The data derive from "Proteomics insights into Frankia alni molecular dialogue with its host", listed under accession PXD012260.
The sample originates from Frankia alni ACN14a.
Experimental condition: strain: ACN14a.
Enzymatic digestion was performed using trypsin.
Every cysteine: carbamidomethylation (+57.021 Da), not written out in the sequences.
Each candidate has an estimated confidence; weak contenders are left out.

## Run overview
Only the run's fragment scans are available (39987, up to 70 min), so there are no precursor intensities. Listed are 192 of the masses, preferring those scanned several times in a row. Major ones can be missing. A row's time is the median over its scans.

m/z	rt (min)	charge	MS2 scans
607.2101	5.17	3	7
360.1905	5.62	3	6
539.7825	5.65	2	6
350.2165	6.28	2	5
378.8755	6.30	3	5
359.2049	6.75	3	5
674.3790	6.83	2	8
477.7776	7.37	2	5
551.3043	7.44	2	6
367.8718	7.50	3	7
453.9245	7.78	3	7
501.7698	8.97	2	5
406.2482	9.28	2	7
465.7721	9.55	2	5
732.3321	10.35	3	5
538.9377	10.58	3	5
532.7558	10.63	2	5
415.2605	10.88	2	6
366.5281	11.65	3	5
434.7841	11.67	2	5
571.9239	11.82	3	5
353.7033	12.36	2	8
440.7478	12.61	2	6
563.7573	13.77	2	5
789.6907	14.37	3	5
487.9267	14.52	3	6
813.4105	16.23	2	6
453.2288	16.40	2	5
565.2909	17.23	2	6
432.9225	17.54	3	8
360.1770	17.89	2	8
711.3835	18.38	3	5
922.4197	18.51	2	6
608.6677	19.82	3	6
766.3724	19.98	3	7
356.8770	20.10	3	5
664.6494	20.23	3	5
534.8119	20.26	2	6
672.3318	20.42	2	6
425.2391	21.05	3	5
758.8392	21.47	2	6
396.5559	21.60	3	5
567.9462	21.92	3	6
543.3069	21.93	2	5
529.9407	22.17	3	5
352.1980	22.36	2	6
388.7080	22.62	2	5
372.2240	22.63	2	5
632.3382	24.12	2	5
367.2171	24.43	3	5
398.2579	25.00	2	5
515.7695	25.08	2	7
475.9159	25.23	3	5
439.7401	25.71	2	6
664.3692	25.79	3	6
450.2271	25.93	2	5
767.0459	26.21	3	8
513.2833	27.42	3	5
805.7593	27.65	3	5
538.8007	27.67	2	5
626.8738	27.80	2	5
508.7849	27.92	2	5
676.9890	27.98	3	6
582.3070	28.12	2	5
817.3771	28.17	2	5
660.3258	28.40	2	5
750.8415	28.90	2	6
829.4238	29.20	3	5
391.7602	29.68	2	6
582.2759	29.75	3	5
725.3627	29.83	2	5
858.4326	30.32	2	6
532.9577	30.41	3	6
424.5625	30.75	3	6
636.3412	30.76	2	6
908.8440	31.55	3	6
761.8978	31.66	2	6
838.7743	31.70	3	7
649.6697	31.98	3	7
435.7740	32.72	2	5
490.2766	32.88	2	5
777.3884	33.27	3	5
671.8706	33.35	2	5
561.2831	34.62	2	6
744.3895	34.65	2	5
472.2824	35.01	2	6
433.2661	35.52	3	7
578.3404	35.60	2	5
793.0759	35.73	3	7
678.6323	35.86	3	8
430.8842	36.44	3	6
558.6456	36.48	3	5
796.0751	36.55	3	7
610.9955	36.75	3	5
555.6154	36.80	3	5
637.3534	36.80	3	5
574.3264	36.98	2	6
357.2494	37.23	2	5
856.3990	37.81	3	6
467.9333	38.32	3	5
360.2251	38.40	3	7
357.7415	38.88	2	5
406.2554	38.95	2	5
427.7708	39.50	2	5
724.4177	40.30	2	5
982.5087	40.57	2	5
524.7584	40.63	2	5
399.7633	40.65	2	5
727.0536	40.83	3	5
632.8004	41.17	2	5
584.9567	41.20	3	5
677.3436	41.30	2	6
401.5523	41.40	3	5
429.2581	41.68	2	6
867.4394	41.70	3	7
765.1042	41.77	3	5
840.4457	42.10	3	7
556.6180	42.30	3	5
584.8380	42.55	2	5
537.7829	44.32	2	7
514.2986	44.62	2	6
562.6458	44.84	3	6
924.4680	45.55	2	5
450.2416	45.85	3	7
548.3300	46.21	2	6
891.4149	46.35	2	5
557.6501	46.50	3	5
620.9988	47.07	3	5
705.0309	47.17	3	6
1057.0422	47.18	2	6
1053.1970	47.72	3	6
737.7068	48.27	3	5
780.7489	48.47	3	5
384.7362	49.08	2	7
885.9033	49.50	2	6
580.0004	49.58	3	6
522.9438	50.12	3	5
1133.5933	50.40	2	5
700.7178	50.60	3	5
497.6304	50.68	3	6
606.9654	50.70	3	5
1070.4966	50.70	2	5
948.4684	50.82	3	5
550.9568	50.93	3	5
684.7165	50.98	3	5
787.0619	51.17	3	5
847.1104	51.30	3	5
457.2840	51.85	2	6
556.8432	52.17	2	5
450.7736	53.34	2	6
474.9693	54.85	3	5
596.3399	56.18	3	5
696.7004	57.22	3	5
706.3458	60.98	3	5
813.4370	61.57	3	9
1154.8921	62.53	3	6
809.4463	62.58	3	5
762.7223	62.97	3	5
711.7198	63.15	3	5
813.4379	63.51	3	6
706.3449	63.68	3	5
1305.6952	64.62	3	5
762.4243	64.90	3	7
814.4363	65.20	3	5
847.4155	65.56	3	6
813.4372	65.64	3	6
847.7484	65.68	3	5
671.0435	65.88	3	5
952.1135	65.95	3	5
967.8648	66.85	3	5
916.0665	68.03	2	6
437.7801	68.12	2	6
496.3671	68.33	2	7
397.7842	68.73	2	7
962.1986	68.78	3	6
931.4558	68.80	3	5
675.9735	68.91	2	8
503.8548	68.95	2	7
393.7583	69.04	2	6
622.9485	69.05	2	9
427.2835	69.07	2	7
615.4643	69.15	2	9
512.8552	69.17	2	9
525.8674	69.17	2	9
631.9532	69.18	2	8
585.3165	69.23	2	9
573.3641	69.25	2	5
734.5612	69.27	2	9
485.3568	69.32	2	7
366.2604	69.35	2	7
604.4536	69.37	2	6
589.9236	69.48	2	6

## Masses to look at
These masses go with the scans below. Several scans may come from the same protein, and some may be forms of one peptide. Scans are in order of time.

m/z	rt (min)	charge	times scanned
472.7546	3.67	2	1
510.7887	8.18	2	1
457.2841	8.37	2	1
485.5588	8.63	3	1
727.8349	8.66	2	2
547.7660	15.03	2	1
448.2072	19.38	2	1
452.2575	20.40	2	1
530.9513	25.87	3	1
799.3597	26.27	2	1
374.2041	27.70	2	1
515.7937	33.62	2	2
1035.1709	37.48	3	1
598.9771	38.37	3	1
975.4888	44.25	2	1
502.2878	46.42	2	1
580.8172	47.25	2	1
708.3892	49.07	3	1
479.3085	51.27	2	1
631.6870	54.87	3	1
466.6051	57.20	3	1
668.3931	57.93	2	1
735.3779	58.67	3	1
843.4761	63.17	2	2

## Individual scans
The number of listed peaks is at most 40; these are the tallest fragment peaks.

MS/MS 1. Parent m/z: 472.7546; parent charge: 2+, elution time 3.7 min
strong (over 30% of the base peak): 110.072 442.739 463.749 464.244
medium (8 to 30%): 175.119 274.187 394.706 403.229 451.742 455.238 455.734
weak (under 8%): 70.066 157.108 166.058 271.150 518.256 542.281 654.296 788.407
Peptide call: GGRRDEVR
Match confidence: good, 90%
Protein: 1-deoxy-D-xylulose 5-phosphate reductoisomerase (dxr, Q0RDR0)
What each peak is: 157.108 y1-H2O; 175.119 y1; 271.150 b3; 274.187 y2; 403.229 y3; 463.749 parent-H2O++; 464.244 parent-NH3++; 518.256 y4; 542.281 b5; 654.296 b6-NH3

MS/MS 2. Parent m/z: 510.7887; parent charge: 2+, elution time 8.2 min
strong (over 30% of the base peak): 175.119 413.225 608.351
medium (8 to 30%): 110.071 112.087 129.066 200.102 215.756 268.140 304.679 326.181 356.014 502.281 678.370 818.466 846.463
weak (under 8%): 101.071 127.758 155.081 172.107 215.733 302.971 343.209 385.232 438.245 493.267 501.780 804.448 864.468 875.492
Peptide call: GAAGRPPAPAR
Match confidence: firm, 99%
Protein: Squalene/phytoene dehydrogenase (FRAAL1430, Q0RQT5)
What each peak is: 101.071 a2; 112.087 Imm-R-NH3; 129.066 b2; 172.107 a3; 175.119 y1; 200.102 b3; 304.679 y6++; 326.181 y3-NH3; 343.209 y3; 385.232 a5; 413.225 b5; 438.245 y9-NH3++; 501.780 parent-H2O++; 502.281 parent-NH3++; 608.351 y6; 678.370 b8; 804.448 y8-NH3; 818.466 a10; 846.463 b10; 875.492 y9-NH3

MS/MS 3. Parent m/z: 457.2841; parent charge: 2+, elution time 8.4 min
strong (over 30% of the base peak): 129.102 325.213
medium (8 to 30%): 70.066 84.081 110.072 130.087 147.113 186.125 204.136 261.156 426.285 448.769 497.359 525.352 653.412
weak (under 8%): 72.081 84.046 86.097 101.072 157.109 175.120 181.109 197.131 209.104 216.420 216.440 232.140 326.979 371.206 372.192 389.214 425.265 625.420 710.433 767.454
Peptide call: RVVAVQGGK
Match confidence: firm, 99%
Protein: Acyl-CoA thioesterase (FRAAL4767, Q0RGH9)
What each peak is: 72.081 Imm-V; 84.046 Imm-Q-NH3; 84.081 Imm-K-NH3; 101.072 Imm-Q; 129.102 y1-H2O; 130.087 y1-NH3; 147.113 y1; 186.125 y2-H2O; 204.136 y2; 261.156 y3; 371.206 y4-H2O; 372.192 y4-NH3; 389.214 y4; 426.285 b4; 448.769 parent-NH3++; 497.359 a5; 525.352 b5; 625.420 a6; 653.412 b6; 710.433 b7; 767.454 b8

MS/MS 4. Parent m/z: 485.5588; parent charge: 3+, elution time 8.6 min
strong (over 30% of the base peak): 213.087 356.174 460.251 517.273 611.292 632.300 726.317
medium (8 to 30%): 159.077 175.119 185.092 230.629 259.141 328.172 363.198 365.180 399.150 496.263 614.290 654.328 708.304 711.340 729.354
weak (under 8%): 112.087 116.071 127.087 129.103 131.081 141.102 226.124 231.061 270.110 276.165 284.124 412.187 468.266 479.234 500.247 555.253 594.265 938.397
Peptide call: GNRPADDPDGPSTR
Match confidence: firm, 99%
Protein: SnoaL-like domain-containing protein (FRAAL4465, Q0RHC2)
What each peak is: 112.087 Imm-R-NH3; 175.119 y1; 185.092 int. PS; 213.087 int. DP; 230.629 y4++; 231.061 int. DD; 259.141 y5++; 270.110 int. PDG; 276.165 y2; 284.124 int. PAD; 328.172 b3; 356.174 y7-H2O++; 363.198 y3; 365.180 y7++; 399.150 int. PADD; 412.187 b8++; 460.251 y4; 468.266 a5; 479.234 b5-NH3; 496.263 b5; 500.247 y5-NH3; 517.273 y5; 555.253 y11-H2O++; 594.265 b6-NH3; 611.292 b6; 614.290 y6-H2O; 632.300 y6; 708.304 b7-H2O; 711.340 y7-H2O; 726.317 b7; 729.354 y7; 938.397 b9

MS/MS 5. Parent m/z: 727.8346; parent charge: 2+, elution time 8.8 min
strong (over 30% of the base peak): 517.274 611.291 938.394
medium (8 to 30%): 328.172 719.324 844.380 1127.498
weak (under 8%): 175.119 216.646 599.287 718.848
The same neutral mass as scan 4, in a different charge state and at about the same time. Recurring here: scan 4's b3, b6, b9, y1 and y5.
Peptide call: GNRPADDPDGPSTR
Match confidence: good, 90%
Protein: SnoaL-like domain-containing protein (FRAAL4465, Q0RHC2)
What each peak is: 175.119 y1; 328.172 b3; 517.274 y5; 611.291 b6; 719.324 parent-NH3++; 844.380 y8; 938.394 b9; 1127.498 y11

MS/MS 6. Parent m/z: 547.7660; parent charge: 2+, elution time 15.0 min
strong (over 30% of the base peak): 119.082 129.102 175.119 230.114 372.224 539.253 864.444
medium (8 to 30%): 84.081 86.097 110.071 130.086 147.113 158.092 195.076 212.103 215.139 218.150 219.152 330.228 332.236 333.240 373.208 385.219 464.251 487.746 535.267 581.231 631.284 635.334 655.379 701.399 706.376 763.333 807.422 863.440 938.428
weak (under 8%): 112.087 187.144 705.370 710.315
Peptide call: RLDMDSTTR
Match confidence: firm, 98%
Protein: Endolytic murein transglycosylase (mltG, Q0RF67)
What each peak is: 86.097 Imm-L/I; 112.087 Imm-R-NH3; 158.092 y1-NH3; 175.119 y1; 385.219 b3; 464.251 y4; 539.253 parent-NH3++; 631.284 b5; 710.315 y6; 938.428 y8

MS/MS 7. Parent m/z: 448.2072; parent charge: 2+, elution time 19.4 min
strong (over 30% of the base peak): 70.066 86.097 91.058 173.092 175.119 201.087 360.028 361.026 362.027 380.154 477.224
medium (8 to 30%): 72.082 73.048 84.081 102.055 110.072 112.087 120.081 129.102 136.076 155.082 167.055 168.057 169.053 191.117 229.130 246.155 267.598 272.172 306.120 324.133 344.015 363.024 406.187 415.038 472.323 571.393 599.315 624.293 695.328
Peptide call: AEAFAACR
Match confidence: firm, 98%
Protein: Molybdopterin synthase catalytic subunit 1 (moaE, Q0RD19)
What each peak is: 102.055 Imm-E; 112.087 Imm-R-NH3; 120.081 Imm-F; 173.092 a2; 175.119 y1; 201.087 b2; 406.187 y3; 477.224 y4; 624.293 y5; 695.328 y6

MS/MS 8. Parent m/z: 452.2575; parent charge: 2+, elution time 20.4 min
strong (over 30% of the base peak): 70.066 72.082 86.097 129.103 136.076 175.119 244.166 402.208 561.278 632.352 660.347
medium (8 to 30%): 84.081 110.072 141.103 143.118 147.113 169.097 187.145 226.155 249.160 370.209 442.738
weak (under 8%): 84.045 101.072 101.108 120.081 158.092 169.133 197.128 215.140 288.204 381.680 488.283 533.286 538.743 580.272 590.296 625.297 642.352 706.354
Peptide call: RGEFAVPK
Match confidence: good, 90%
Protein: 1-deoxy-D-xylulose 5-phosphate reductoisomerase (dxr, Q0RDR0)
What each peak is: 70.066 Imm-P; 72.082 Imm-V; 84.045 Imm-E-H2O; 84.081 Imm-K-NH3; 101.108 Imm-K; 120.081 Imm-F; 129.103 y1-H2O; 147.113 y1; 226.155 y2-H2O; 244.166 y2; 533.286 a5; 561.278 b5; 632.352 a6; 660.347 b6

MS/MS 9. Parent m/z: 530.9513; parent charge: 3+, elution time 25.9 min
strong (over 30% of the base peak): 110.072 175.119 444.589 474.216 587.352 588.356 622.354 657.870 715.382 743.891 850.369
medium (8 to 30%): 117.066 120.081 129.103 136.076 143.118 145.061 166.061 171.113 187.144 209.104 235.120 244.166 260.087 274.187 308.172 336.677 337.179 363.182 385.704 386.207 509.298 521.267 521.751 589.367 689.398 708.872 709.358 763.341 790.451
Peptide call: SGDASRPTIFRVER
Match confidence: good, 90%
Protein: Acyl-CoA thioesterase (FRAAL4767, Q0RGH9)
What each peak is: 117.066 a2; 120.081 Imm-F; 145.061 b2; 175.119 y1; 260.087 b3; 386.207 y3-NH3; 444.589 y11+++; 509.298 y8++; 587.352 y9++; 622.354 y10-NH3++; 657.870 y11-NH3++; 708.872 b13++; 715.382 y12-NH3++; 743.891 y13-NH3++

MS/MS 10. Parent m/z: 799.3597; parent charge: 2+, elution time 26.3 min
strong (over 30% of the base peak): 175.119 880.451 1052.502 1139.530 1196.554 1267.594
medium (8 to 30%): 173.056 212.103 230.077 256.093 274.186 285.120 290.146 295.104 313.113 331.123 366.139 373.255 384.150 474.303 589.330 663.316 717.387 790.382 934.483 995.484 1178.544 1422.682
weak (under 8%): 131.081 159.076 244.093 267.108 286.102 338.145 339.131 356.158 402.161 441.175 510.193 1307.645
Peptide call: GDGTAGSGDYQDTVVR
Match confidence: firm, 99%
Protein: SnoaL-like domain-containing protein (FRAAL4465, Q0RHC2)
What each peak is: 131.081 int. GT-CO; 159.076 int. GT; 173.056 b2; 175.119 y1; 230.077 b3; 244.093 int. QD; 274.186 y2; 313.113 b4-H2O; 331.123 b4; 373.255 y3; 384.150 b5-H2O; 402.161 b5; 441.175 b6-H2O; 474.303 y4; 589.330 y5; 717.387 y6; 880.451 y7; 995.484 y8; 1052.502 y9; 1139.530 y10; 1178.544 y11-H2O; 1196.554 y11; 1267.594 y12

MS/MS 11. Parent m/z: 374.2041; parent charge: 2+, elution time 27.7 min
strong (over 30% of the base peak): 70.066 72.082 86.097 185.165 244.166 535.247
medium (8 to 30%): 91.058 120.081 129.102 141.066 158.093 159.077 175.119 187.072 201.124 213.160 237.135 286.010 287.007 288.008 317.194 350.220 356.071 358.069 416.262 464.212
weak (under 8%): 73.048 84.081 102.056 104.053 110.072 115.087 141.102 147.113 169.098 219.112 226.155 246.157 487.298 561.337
Peptide call: GEFAVPK
Match confidence: good, 90%
Protein: 1-deoxy-D-xylulose 5-phosphate reductoisomerase (dxr, Q0RDR0)
What each peak is: 70.066 Imm-P; 72.082 Imm-V; 84.081 Imm-K-NH3; 102.056 Imm-E; 120.081 Imm-F; 129.102 y1-H2O; 147.113 y1; 159.077 a2; 187.072 b2; 226.155 y2-H2O; 244.166 y2; 561.337 y5

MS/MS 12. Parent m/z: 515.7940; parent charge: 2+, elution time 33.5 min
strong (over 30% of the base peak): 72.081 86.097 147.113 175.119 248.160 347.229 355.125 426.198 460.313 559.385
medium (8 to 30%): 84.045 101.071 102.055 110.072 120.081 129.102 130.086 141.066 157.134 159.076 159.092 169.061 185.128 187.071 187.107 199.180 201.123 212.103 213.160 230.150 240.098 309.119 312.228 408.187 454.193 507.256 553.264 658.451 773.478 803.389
Peptide call: EGADVVLVTK
Match confidence: firm, 99%
Protein: Phosphate starvation-induced protein PhoH (FRAAL6202, Q0RCJ9)
What each peak is: 72.081 Imm-V; 84.045 Imm-E-H2O; 86.097 Imm-L/I; 102.055 a1; 129.102 y1-H2O; 130.086 y1-NH3; 147.113 y1; 159.076 a2; 169.061 b2-H2O; 187.071 b2; 201.123 int. VT; 213.160 int. VL; 230.150 y2-H2O; 240.098 b3-H2O; 248.160 y2; 312.228 int. VVL; 347.229 y3; 355.125 b4-H2O; 454.193 b5-H2O; 460.313 y4; 553.264 b6-H2O; 559.385 y5; 658.451 y6; 773.478 y7

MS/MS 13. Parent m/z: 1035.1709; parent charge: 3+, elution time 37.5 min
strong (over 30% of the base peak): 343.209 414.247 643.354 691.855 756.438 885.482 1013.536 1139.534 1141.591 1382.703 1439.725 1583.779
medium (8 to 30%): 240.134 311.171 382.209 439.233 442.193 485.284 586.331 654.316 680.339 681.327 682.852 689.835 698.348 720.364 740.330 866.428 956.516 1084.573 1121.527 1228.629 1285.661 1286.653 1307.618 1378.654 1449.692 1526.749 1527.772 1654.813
Peptide call: ATVGAGGPSPASGEPAAAAGSGPGSGAGAELGTAAPAR
Match confidence: firm, 99%
Protein: Molybdopterin synthase catalytic subunit 1 (moaE, Q0RD19)
What each peak is: 240.134 int. PAA; 311.171 b4-H2O; 343.209 y3; 382.209 b5-H2O; 414.247 y4; 439.233 b6-H2O; 442.193 int. PASGE; 485.284 y5; 586.331 y6; 643.354 y7; 680.339 b9-H2O; 682.852 y16-H2O++; 691.855 y16++; 698.348 b9; 720.364 y17++; 756.438 y8; 866.428 b11; 885.482 y9; 956.516 y10; 1013.536 y11; 1084.573 y12; 1121.527 b14-H2O; 1139.534 b14; 1141.591 y13; 1228.629 y14; 1285.661 y15; 1307.618 b16; 1378.654 b17; 1382.703 y16; 1439.725 y17; 1449.692 b18; 1526.749 y18; 1583.779 y19; 1654.813 y20

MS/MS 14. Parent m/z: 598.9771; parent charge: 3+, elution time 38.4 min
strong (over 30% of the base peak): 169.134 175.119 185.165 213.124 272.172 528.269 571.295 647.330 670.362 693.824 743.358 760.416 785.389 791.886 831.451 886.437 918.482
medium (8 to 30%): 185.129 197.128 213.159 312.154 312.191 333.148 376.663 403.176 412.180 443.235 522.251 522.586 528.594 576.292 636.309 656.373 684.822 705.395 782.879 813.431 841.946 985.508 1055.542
Peptide call: LVPVDSEHSALAQCLR
Match confidence: firm, 99%
Protein: 1-deoxy-D-xylulose 5-phosphate reductoisomerase (dxr, Q0RDR0)
What each peak is: 169.134 int. VP-CO; 175.119 y1; 185.129 int. AL; 185.165 a2; 197.128 int. VP; 213.159 b2; 312.154 int. PVD; 528.269 y9++; 576.292 y4; 636.309 y11++; 647.330 y5; 684.822 y12-H2O++; 693.824 y12++; 743.358 y13++; 760.416 y6; 782.879 y14-H2O++; 791.886 y14++; 831.451 y7; 918.482 y8; 1055.542 y9

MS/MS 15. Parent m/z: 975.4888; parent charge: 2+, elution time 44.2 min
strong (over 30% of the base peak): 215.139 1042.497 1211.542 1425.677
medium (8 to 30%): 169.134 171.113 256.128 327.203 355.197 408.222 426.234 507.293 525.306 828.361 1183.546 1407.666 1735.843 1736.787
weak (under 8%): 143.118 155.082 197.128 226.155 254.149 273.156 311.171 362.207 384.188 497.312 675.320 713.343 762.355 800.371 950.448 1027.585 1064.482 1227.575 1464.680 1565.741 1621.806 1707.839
Peptide call: AVTGPVPTGQPGHSSTGGFPV
Match confidence: good, 90%
Protein: Squalene/phytoene dehydrogenase (FRAAL1430, Q0RQT5)
What each peak is: 143.118 a2; 155.082 int. GP; 171.113 b2; 197.128 y2-H2O; 215.139 y2; 254.149 b3-H2O; 256.128 int. TGP; 311.171 b4-H2O; 355.197 int. VTGP; 362.207 y3; 384.188 int. PTGQ; 408.222 b5-H2O; 426.234 b5; 497.312 a6; 507.293 b6-H2O; 525.306 b6; 713.343 y15++; 1042.497 y11; 1227.575 y13; 1407.666 y15-H2O; 1425.677 y15; 1621.806 y17; 1707.839 a19; 1735.843 b19

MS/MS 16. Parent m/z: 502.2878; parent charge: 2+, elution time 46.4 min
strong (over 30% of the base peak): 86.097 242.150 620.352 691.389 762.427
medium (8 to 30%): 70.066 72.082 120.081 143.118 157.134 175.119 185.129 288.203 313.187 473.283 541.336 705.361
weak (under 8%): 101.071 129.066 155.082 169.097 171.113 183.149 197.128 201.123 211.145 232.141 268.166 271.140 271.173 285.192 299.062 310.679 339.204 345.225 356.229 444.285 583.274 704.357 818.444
Peptide call: AGLAAFQLGR
Match confidence: firm, 99%
Protein: Squalene/phytoene dehydrogenase (FRAAL1430, Q0RQT5)
What each peak is: 86.097 Imm-L/I; 101.071 a2; 120.081 Imm-F; 129.066 b2; 143.118 int. GL-CO; 157.134 int. LA-CO; 171.113 int. GL; 175.119 y1; 185.129 int. LA; 232.141 y2; 242.150 b3; 285.192 a4; 310.679 y5++; 313.187 b4; 345.225 y3; 473.283 y4; 620.352 y5; 691.389 y6; 762.427 y7

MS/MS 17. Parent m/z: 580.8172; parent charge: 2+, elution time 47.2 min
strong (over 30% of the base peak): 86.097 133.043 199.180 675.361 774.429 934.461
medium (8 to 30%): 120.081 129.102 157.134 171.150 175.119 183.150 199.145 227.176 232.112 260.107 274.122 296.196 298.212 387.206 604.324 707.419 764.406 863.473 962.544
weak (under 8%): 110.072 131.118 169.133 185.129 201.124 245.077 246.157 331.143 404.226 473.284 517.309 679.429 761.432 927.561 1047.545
Peptide call: ILCVAMNLAR
Match confidence: firm, 99%
Protein: Phosphate starvation-induced protein PhoH (FRAAL6202, Q0RCJ9)
What each peak is: 86.097 Imm-L/I; 133.043 Imm-C(cam); 157.134 int. LA-CO; 175.119 y1; 185.129 int. LA; 199.180 a2; 227.176 b2; 232.112 int. CV-CO; 246.157 y2; 260.107 int. CV; 274.122 int. LC; 331.143 int. CVA; 387.206 b3; 473.284 y4; 604.324 y5; 675.361 y6; 774.429 y7; 934.461 y8; 1047.545 y9

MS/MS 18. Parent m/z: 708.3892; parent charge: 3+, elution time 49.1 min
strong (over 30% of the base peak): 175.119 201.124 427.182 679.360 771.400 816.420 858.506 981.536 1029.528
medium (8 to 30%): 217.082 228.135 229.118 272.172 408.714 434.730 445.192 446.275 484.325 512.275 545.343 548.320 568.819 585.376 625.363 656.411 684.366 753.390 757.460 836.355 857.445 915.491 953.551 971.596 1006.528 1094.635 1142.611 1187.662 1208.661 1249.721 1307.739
Peptide call: LRELGDSPIINVHMIYPR
Match confidence: firm, 99%
Protein: Squalene/phytoene dehydrogenase (FRAAL1430, Q0RQT5)
What each peak is: 175.119 y1; 228.135 int. IN; 272.172 y2; 408.714 y6++; 434.730 b8++; 548.320 y4; 679.360 y5; 684.366 b6; 753.390 b7-H2O; 771.400 b7; 816.420 y6; 915.491 y7; 981.536 b9; 1029.528 y8; 1142.611 y9; 1208.661 b11; 1307.739 b12

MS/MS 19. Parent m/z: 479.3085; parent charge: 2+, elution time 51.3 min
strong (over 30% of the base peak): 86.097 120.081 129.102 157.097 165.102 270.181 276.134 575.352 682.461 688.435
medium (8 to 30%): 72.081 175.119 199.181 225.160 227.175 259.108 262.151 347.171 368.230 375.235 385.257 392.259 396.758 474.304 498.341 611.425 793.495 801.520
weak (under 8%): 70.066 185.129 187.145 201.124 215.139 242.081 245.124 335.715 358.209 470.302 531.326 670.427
Peptide call: GVLLTVLSR
Match confidence: firm, 99%
Protein: Phosphate starvation-induced protein PhoH (FRAAL6202, Q0RCJ9)
What each peak is: 72.081 Imm-V; 86.097 Imm-L/I; 129.102 a2; 157.097 b2; 175.119 y1; 187.145 int. LT-CO; 199.181 int. LL-CO; 201.124 int. TV; 215.139 int. LT; 227.175 int. LL; 245.124 y2-NH3; 262.151 y2; 270.181 b3; 335.715 y6-H2O++; 358.209 y3-NH3; 375.235 y3; 392.259 y7-H2O++; 470.302 parent-H2O++; 474.304 y4; 575.352 y5; 670.427 y6-H2O; 688.435 y6; 801.520 y7
Probable second peptide in the scan: FQAILPLR (2+, m/z 479.30): 276.134 b2; 347.171 b3; 385.257 y3; 498.341 y4; 611.425 y5; 682.461 y6

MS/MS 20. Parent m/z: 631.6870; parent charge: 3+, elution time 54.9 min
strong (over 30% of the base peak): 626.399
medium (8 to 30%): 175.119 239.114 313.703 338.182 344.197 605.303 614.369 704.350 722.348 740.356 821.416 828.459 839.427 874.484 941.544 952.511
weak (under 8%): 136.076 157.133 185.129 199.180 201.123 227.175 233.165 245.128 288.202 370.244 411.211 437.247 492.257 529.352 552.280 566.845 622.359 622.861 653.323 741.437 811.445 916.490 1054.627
Peptide call: THVVDTSVLLSDPGALLR
Match confidence: firm, 99%
Protein: Phosphate starvation-induced protein PhoH (FRAAL6202, Q0RCJ9)
What each peak is: 157.133 int. AL-CO; 175.119 y1; 185.129 int. AL; 199.180 int. LL-CO; 201.123 int. LS; 227.175 int. LL; 239.114 b2; 288.202 y2; 313.703 y6++; 338.182 b3; 411.211 b8-H2O++; 437.247 b4; 529.352 y5; 552.280 b5; 626.399 y6; 653.323 b6; 722.348 b7-H2O; 740.356 b7; 821.416 b8-H2O; 828.459 y8; 839.427 b8; 941.544 y9; 952.511 b9; 1054.627 y10

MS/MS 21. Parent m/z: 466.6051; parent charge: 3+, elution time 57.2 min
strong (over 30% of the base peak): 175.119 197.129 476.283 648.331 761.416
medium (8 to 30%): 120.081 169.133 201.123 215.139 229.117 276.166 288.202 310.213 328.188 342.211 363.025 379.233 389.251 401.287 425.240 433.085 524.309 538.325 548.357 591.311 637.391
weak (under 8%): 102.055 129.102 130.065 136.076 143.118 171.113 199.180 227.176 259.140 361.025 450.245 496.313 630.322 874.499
Peptide call: LDVPVLLGDSLTR
Match confidence: firm, 99%
Protein: Squalene/phytoene dehydrogenase (FRAAL1430, Q0RQT5)
What each peak is: 143.118 int. LG-CO; 169.133 int. VP-CO; 171.113 int. LG; 175.119 y1; 197.129 int. VP; 199.180 int. LL-CO; 201.123 a2; 215.139 int. LT; 227.176 int. LL; 229.117 b2; 259.140 y2-NH3; 276.166 y2; 310.213 int. PVL; 328.188 b3; 389.251 y3; 425.240 b4; 476.283 y4; 496.313 a5; 524.309 b5; 591.311 y5; 630.322 y6-H2O; 637.391 b6; 648.331 y6; 761.416 y7; 874.499 y8

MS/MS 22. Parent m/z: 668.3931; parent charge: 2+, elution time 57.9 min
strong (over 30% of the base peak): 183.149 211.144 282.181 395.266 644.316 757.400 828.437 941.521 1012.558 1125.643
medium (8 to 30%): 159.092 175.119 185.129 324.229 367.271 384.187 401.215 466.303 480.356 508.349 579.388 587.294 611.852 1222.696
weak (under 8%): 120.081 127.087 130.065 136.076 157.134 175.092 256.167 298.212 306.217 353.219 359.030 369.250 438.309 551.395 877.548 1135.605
Peptide call: LPIALALGWPER
Match confidence: firm, 99%
Protein: 1-deoxy-D-xylulose 5-phosphate reductoisomerase (dxr, Q0RDR0)
What each peak is: 157.134 int. IA-CO; 159.092 Imm-W; 175.119 y1; 183.149 a2; 185.129 int. IA; 211.144 b2; 256.167 int. ALA; 282.181 int. PIA; 298.212 int. IAL; 306.217 b3-H2O; 324.229 b3; 367.271 a4; 369.250 int. IALA; 384.187 y3-NH3; 395.266 b4; 401.215 y3; 466.303 int. PIALA; 480.356 a5; 508.349 b5; 551.395 a6; 579.388 b6; 587.294 y4; 611.852 y11++; 644.316 y5; 757.400 y6; 828.437 y7; 941.521 y8; 1012.558 y9; 1125.643 y10; 1222.696 y11

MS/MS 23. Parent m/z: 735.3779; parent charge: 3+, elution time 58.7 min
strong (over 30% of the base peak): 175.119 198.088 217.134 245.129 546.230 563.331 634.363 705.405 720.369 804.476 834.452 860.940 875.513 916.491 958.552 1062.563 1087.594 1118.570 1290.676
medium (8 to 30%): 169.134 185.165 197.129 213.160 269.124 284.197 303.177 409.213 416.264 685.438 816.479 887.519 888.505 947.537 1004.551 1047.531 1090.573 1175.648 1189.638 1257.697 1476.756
Peptide call: GGTAPAVFNAANEEAVAAFLAGR
Match confidence: good, 90%
Protein: 1-deoxy-D-xylulose 5-phosphate reductoisomerase (dxr, Q0RDR0)
What each peak is: 175.119 y1; 198.088 b3-H2O; 269.124 b4-H2O; 303.177 y3; 416.264 y4; 563.331 y5; 634.363 y6; 705.405 y7; 804.476 y8; 875.513 y9; 1004.551 y10
Probable second peptide in the scan: LVAVEAAMGLINLR (2+, m/z 735.43): 213.160 b2; 284.197 b3; 685.438 y6; 816.479 y7; 887.519 y8; 958.552 y9; 1087.594 y10; 1257.697 y12

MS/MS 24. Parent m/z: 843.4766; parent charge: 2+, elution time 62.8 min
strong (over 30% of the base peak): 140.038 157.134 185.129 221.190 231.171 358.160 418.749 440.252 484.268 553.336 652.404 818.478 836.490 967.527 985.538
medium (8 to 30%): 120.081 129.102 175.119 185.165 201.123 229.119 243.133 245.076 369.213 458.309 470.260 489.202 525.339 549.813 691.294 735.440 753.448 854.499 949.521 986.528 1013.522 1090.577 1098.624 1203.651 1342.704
Peptide call: SPIAALVTTMLEDLVL
Match confidence: firm, 98%
Protein: Phosphate starvation-induced protein PhoH (FRAAL6202, Q0RCJ9)
What each peak is: 157.134 int. IA-CO; 185.129 int. IA; 201.123 int. VT; 229.119 int. DL; 231.171 y2; 243.133 int. LE; 245.076 int. ED; 358.160 int. LED; 369.213 b4; 440.252 b5; 489.202 int. MLED; 525.339 a6; 553.336 b6; 652.404 b7; 735.440 b8-H2O; 753.448 b8; 836.490 b9-H2O; 854.499 b9; 967.527 b10-H2O; 985.538 b10; 1098.624 b11; 1342.704 b13

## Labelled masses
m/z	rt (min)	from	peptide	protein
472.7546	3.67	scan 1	GGRRDEVR	dxr
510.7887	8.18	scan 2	GAAGRPPAPAR	Squalene/phytoene dehydrogenase (Q0RQT5)
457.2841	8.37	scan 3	RVVAVQGGK	Acyl-CoA thioesterase (Q0RGH9)
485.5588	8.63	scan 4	GNRPADDPDGPSTR	SnoaL-like domain-containing protein (Q0RHC2)
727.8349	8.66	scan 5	GNRPADDPDGPSTR	SnoaL-like domain-containing protein (Q0RHC2)
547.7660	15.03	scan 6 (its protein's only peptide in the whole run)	RLDMDSTTR	mltG (rests on one peptide)
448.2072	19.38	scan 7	AEAFAACR	moaE
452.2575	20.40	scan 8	RGEFAVPK	dxr
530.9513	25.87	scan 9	SGDASRPTIFRVER	Acyl-CoA thioesterase (Q0RGH9)
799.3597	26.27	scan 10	GDGTAGSGDYQDTVVR	SnoaL-like domain-containing protein (Q0RHC2)
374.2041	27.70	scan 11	GEFAVPK	dxr
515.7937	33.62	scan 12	EGADVVLVTK	Phosphate starvation-induced protein PhoH (Q0RCJ9)
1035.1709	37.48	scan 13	ATVGAGGPSPASGEPAAAAGSGPGSGAGAELGTAAPAR	moaE
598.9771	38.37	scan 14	LVPVDSEHSALAQCLR	dxr
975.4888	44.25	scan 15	AVTGPVPTGQPGHSSTGGFPV	Squalene/phytoene dehydrogenase (Q0RQT5)
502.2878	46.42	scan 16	AGLAAFQLGR	Squalene/phytoene dehydrogenase (Q0RQT5)
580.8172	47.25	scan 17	ILCVAMNLAR	Phosphate starvation-induced protein PhoH (Q0RCJ9)
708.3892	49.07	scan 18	LRELGDSPIINVHMIYPR	Squalene/phytoene dehydrogenase (Q0RQT5)
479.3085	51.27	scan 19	GVLLTVLSR	Phosphate starvation-induced protein PhoH (Q0RCJ9)
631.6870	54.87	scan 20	THVVDTSVLLSDPGALLR	Phosphate starvation-induced protein PhoH (Q0RCJ9)
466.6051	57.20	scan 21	LDVPVLLGDSLTR	Squalene/phytoene dehydrogenase (Q0RQT5)
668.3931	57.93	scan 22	LPIALALGWPER	dxr
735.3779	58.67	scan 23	GGTAPAVFNAANEEAVAAFLAGR	dxr
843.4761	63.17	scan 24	SPIAALVTTMLEDLVL	Phosphate starvation-induced protein PhoH (Q0RCJ9)

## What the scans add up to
- Scans 1, 8, 11, 14, 22 and 23: 6 peptides of 1-deoxy-D-xylulose 5-phosphate reductoisomerase (dxr, Q0RDR0). These scans cover residues 42-49, 117-140, 239-250 and 289-311 of its 363 residues.
- Scans 2, 15, 16, 18 and 21: 5 peptides of Squalene/phytoene dehydrogenase (FRAAL1430, Q0RQT5). These scans cover residues 101-113, 147-156, 319-336, 494-504 and 568-588 of its 588 residues.
- Scans 3 and 9: 2 peptides of Acyl-CoA thioesterase (FRAAL4767, Q0RGH9). These scans cover residues 73-86 and 97-105 of its 279 residues.
- Scans 4, 5 and 10: 2 peptides of SnoaL-like domain-containing protein (FRAAL4465, Q0RHC2). These scans cover residues 92-107 and 122-135 of its 147 residues.
- Scans 7 and 13: 2 peptides of Molybdopterin synthase catalytic subunit 1 (moaE, Q0RD19). These scans cover residues 21-58 and 159-166 of its 195 residues.
- Scans 12, 17, 19, 20 and 24: 5 peptides of Phosphate starvation-induced protein PhoH (FRAAL6202, Q0RCJ9). These scans cover residues 4-21, 104-123, 356-364 and 415-430 of its 430 residues.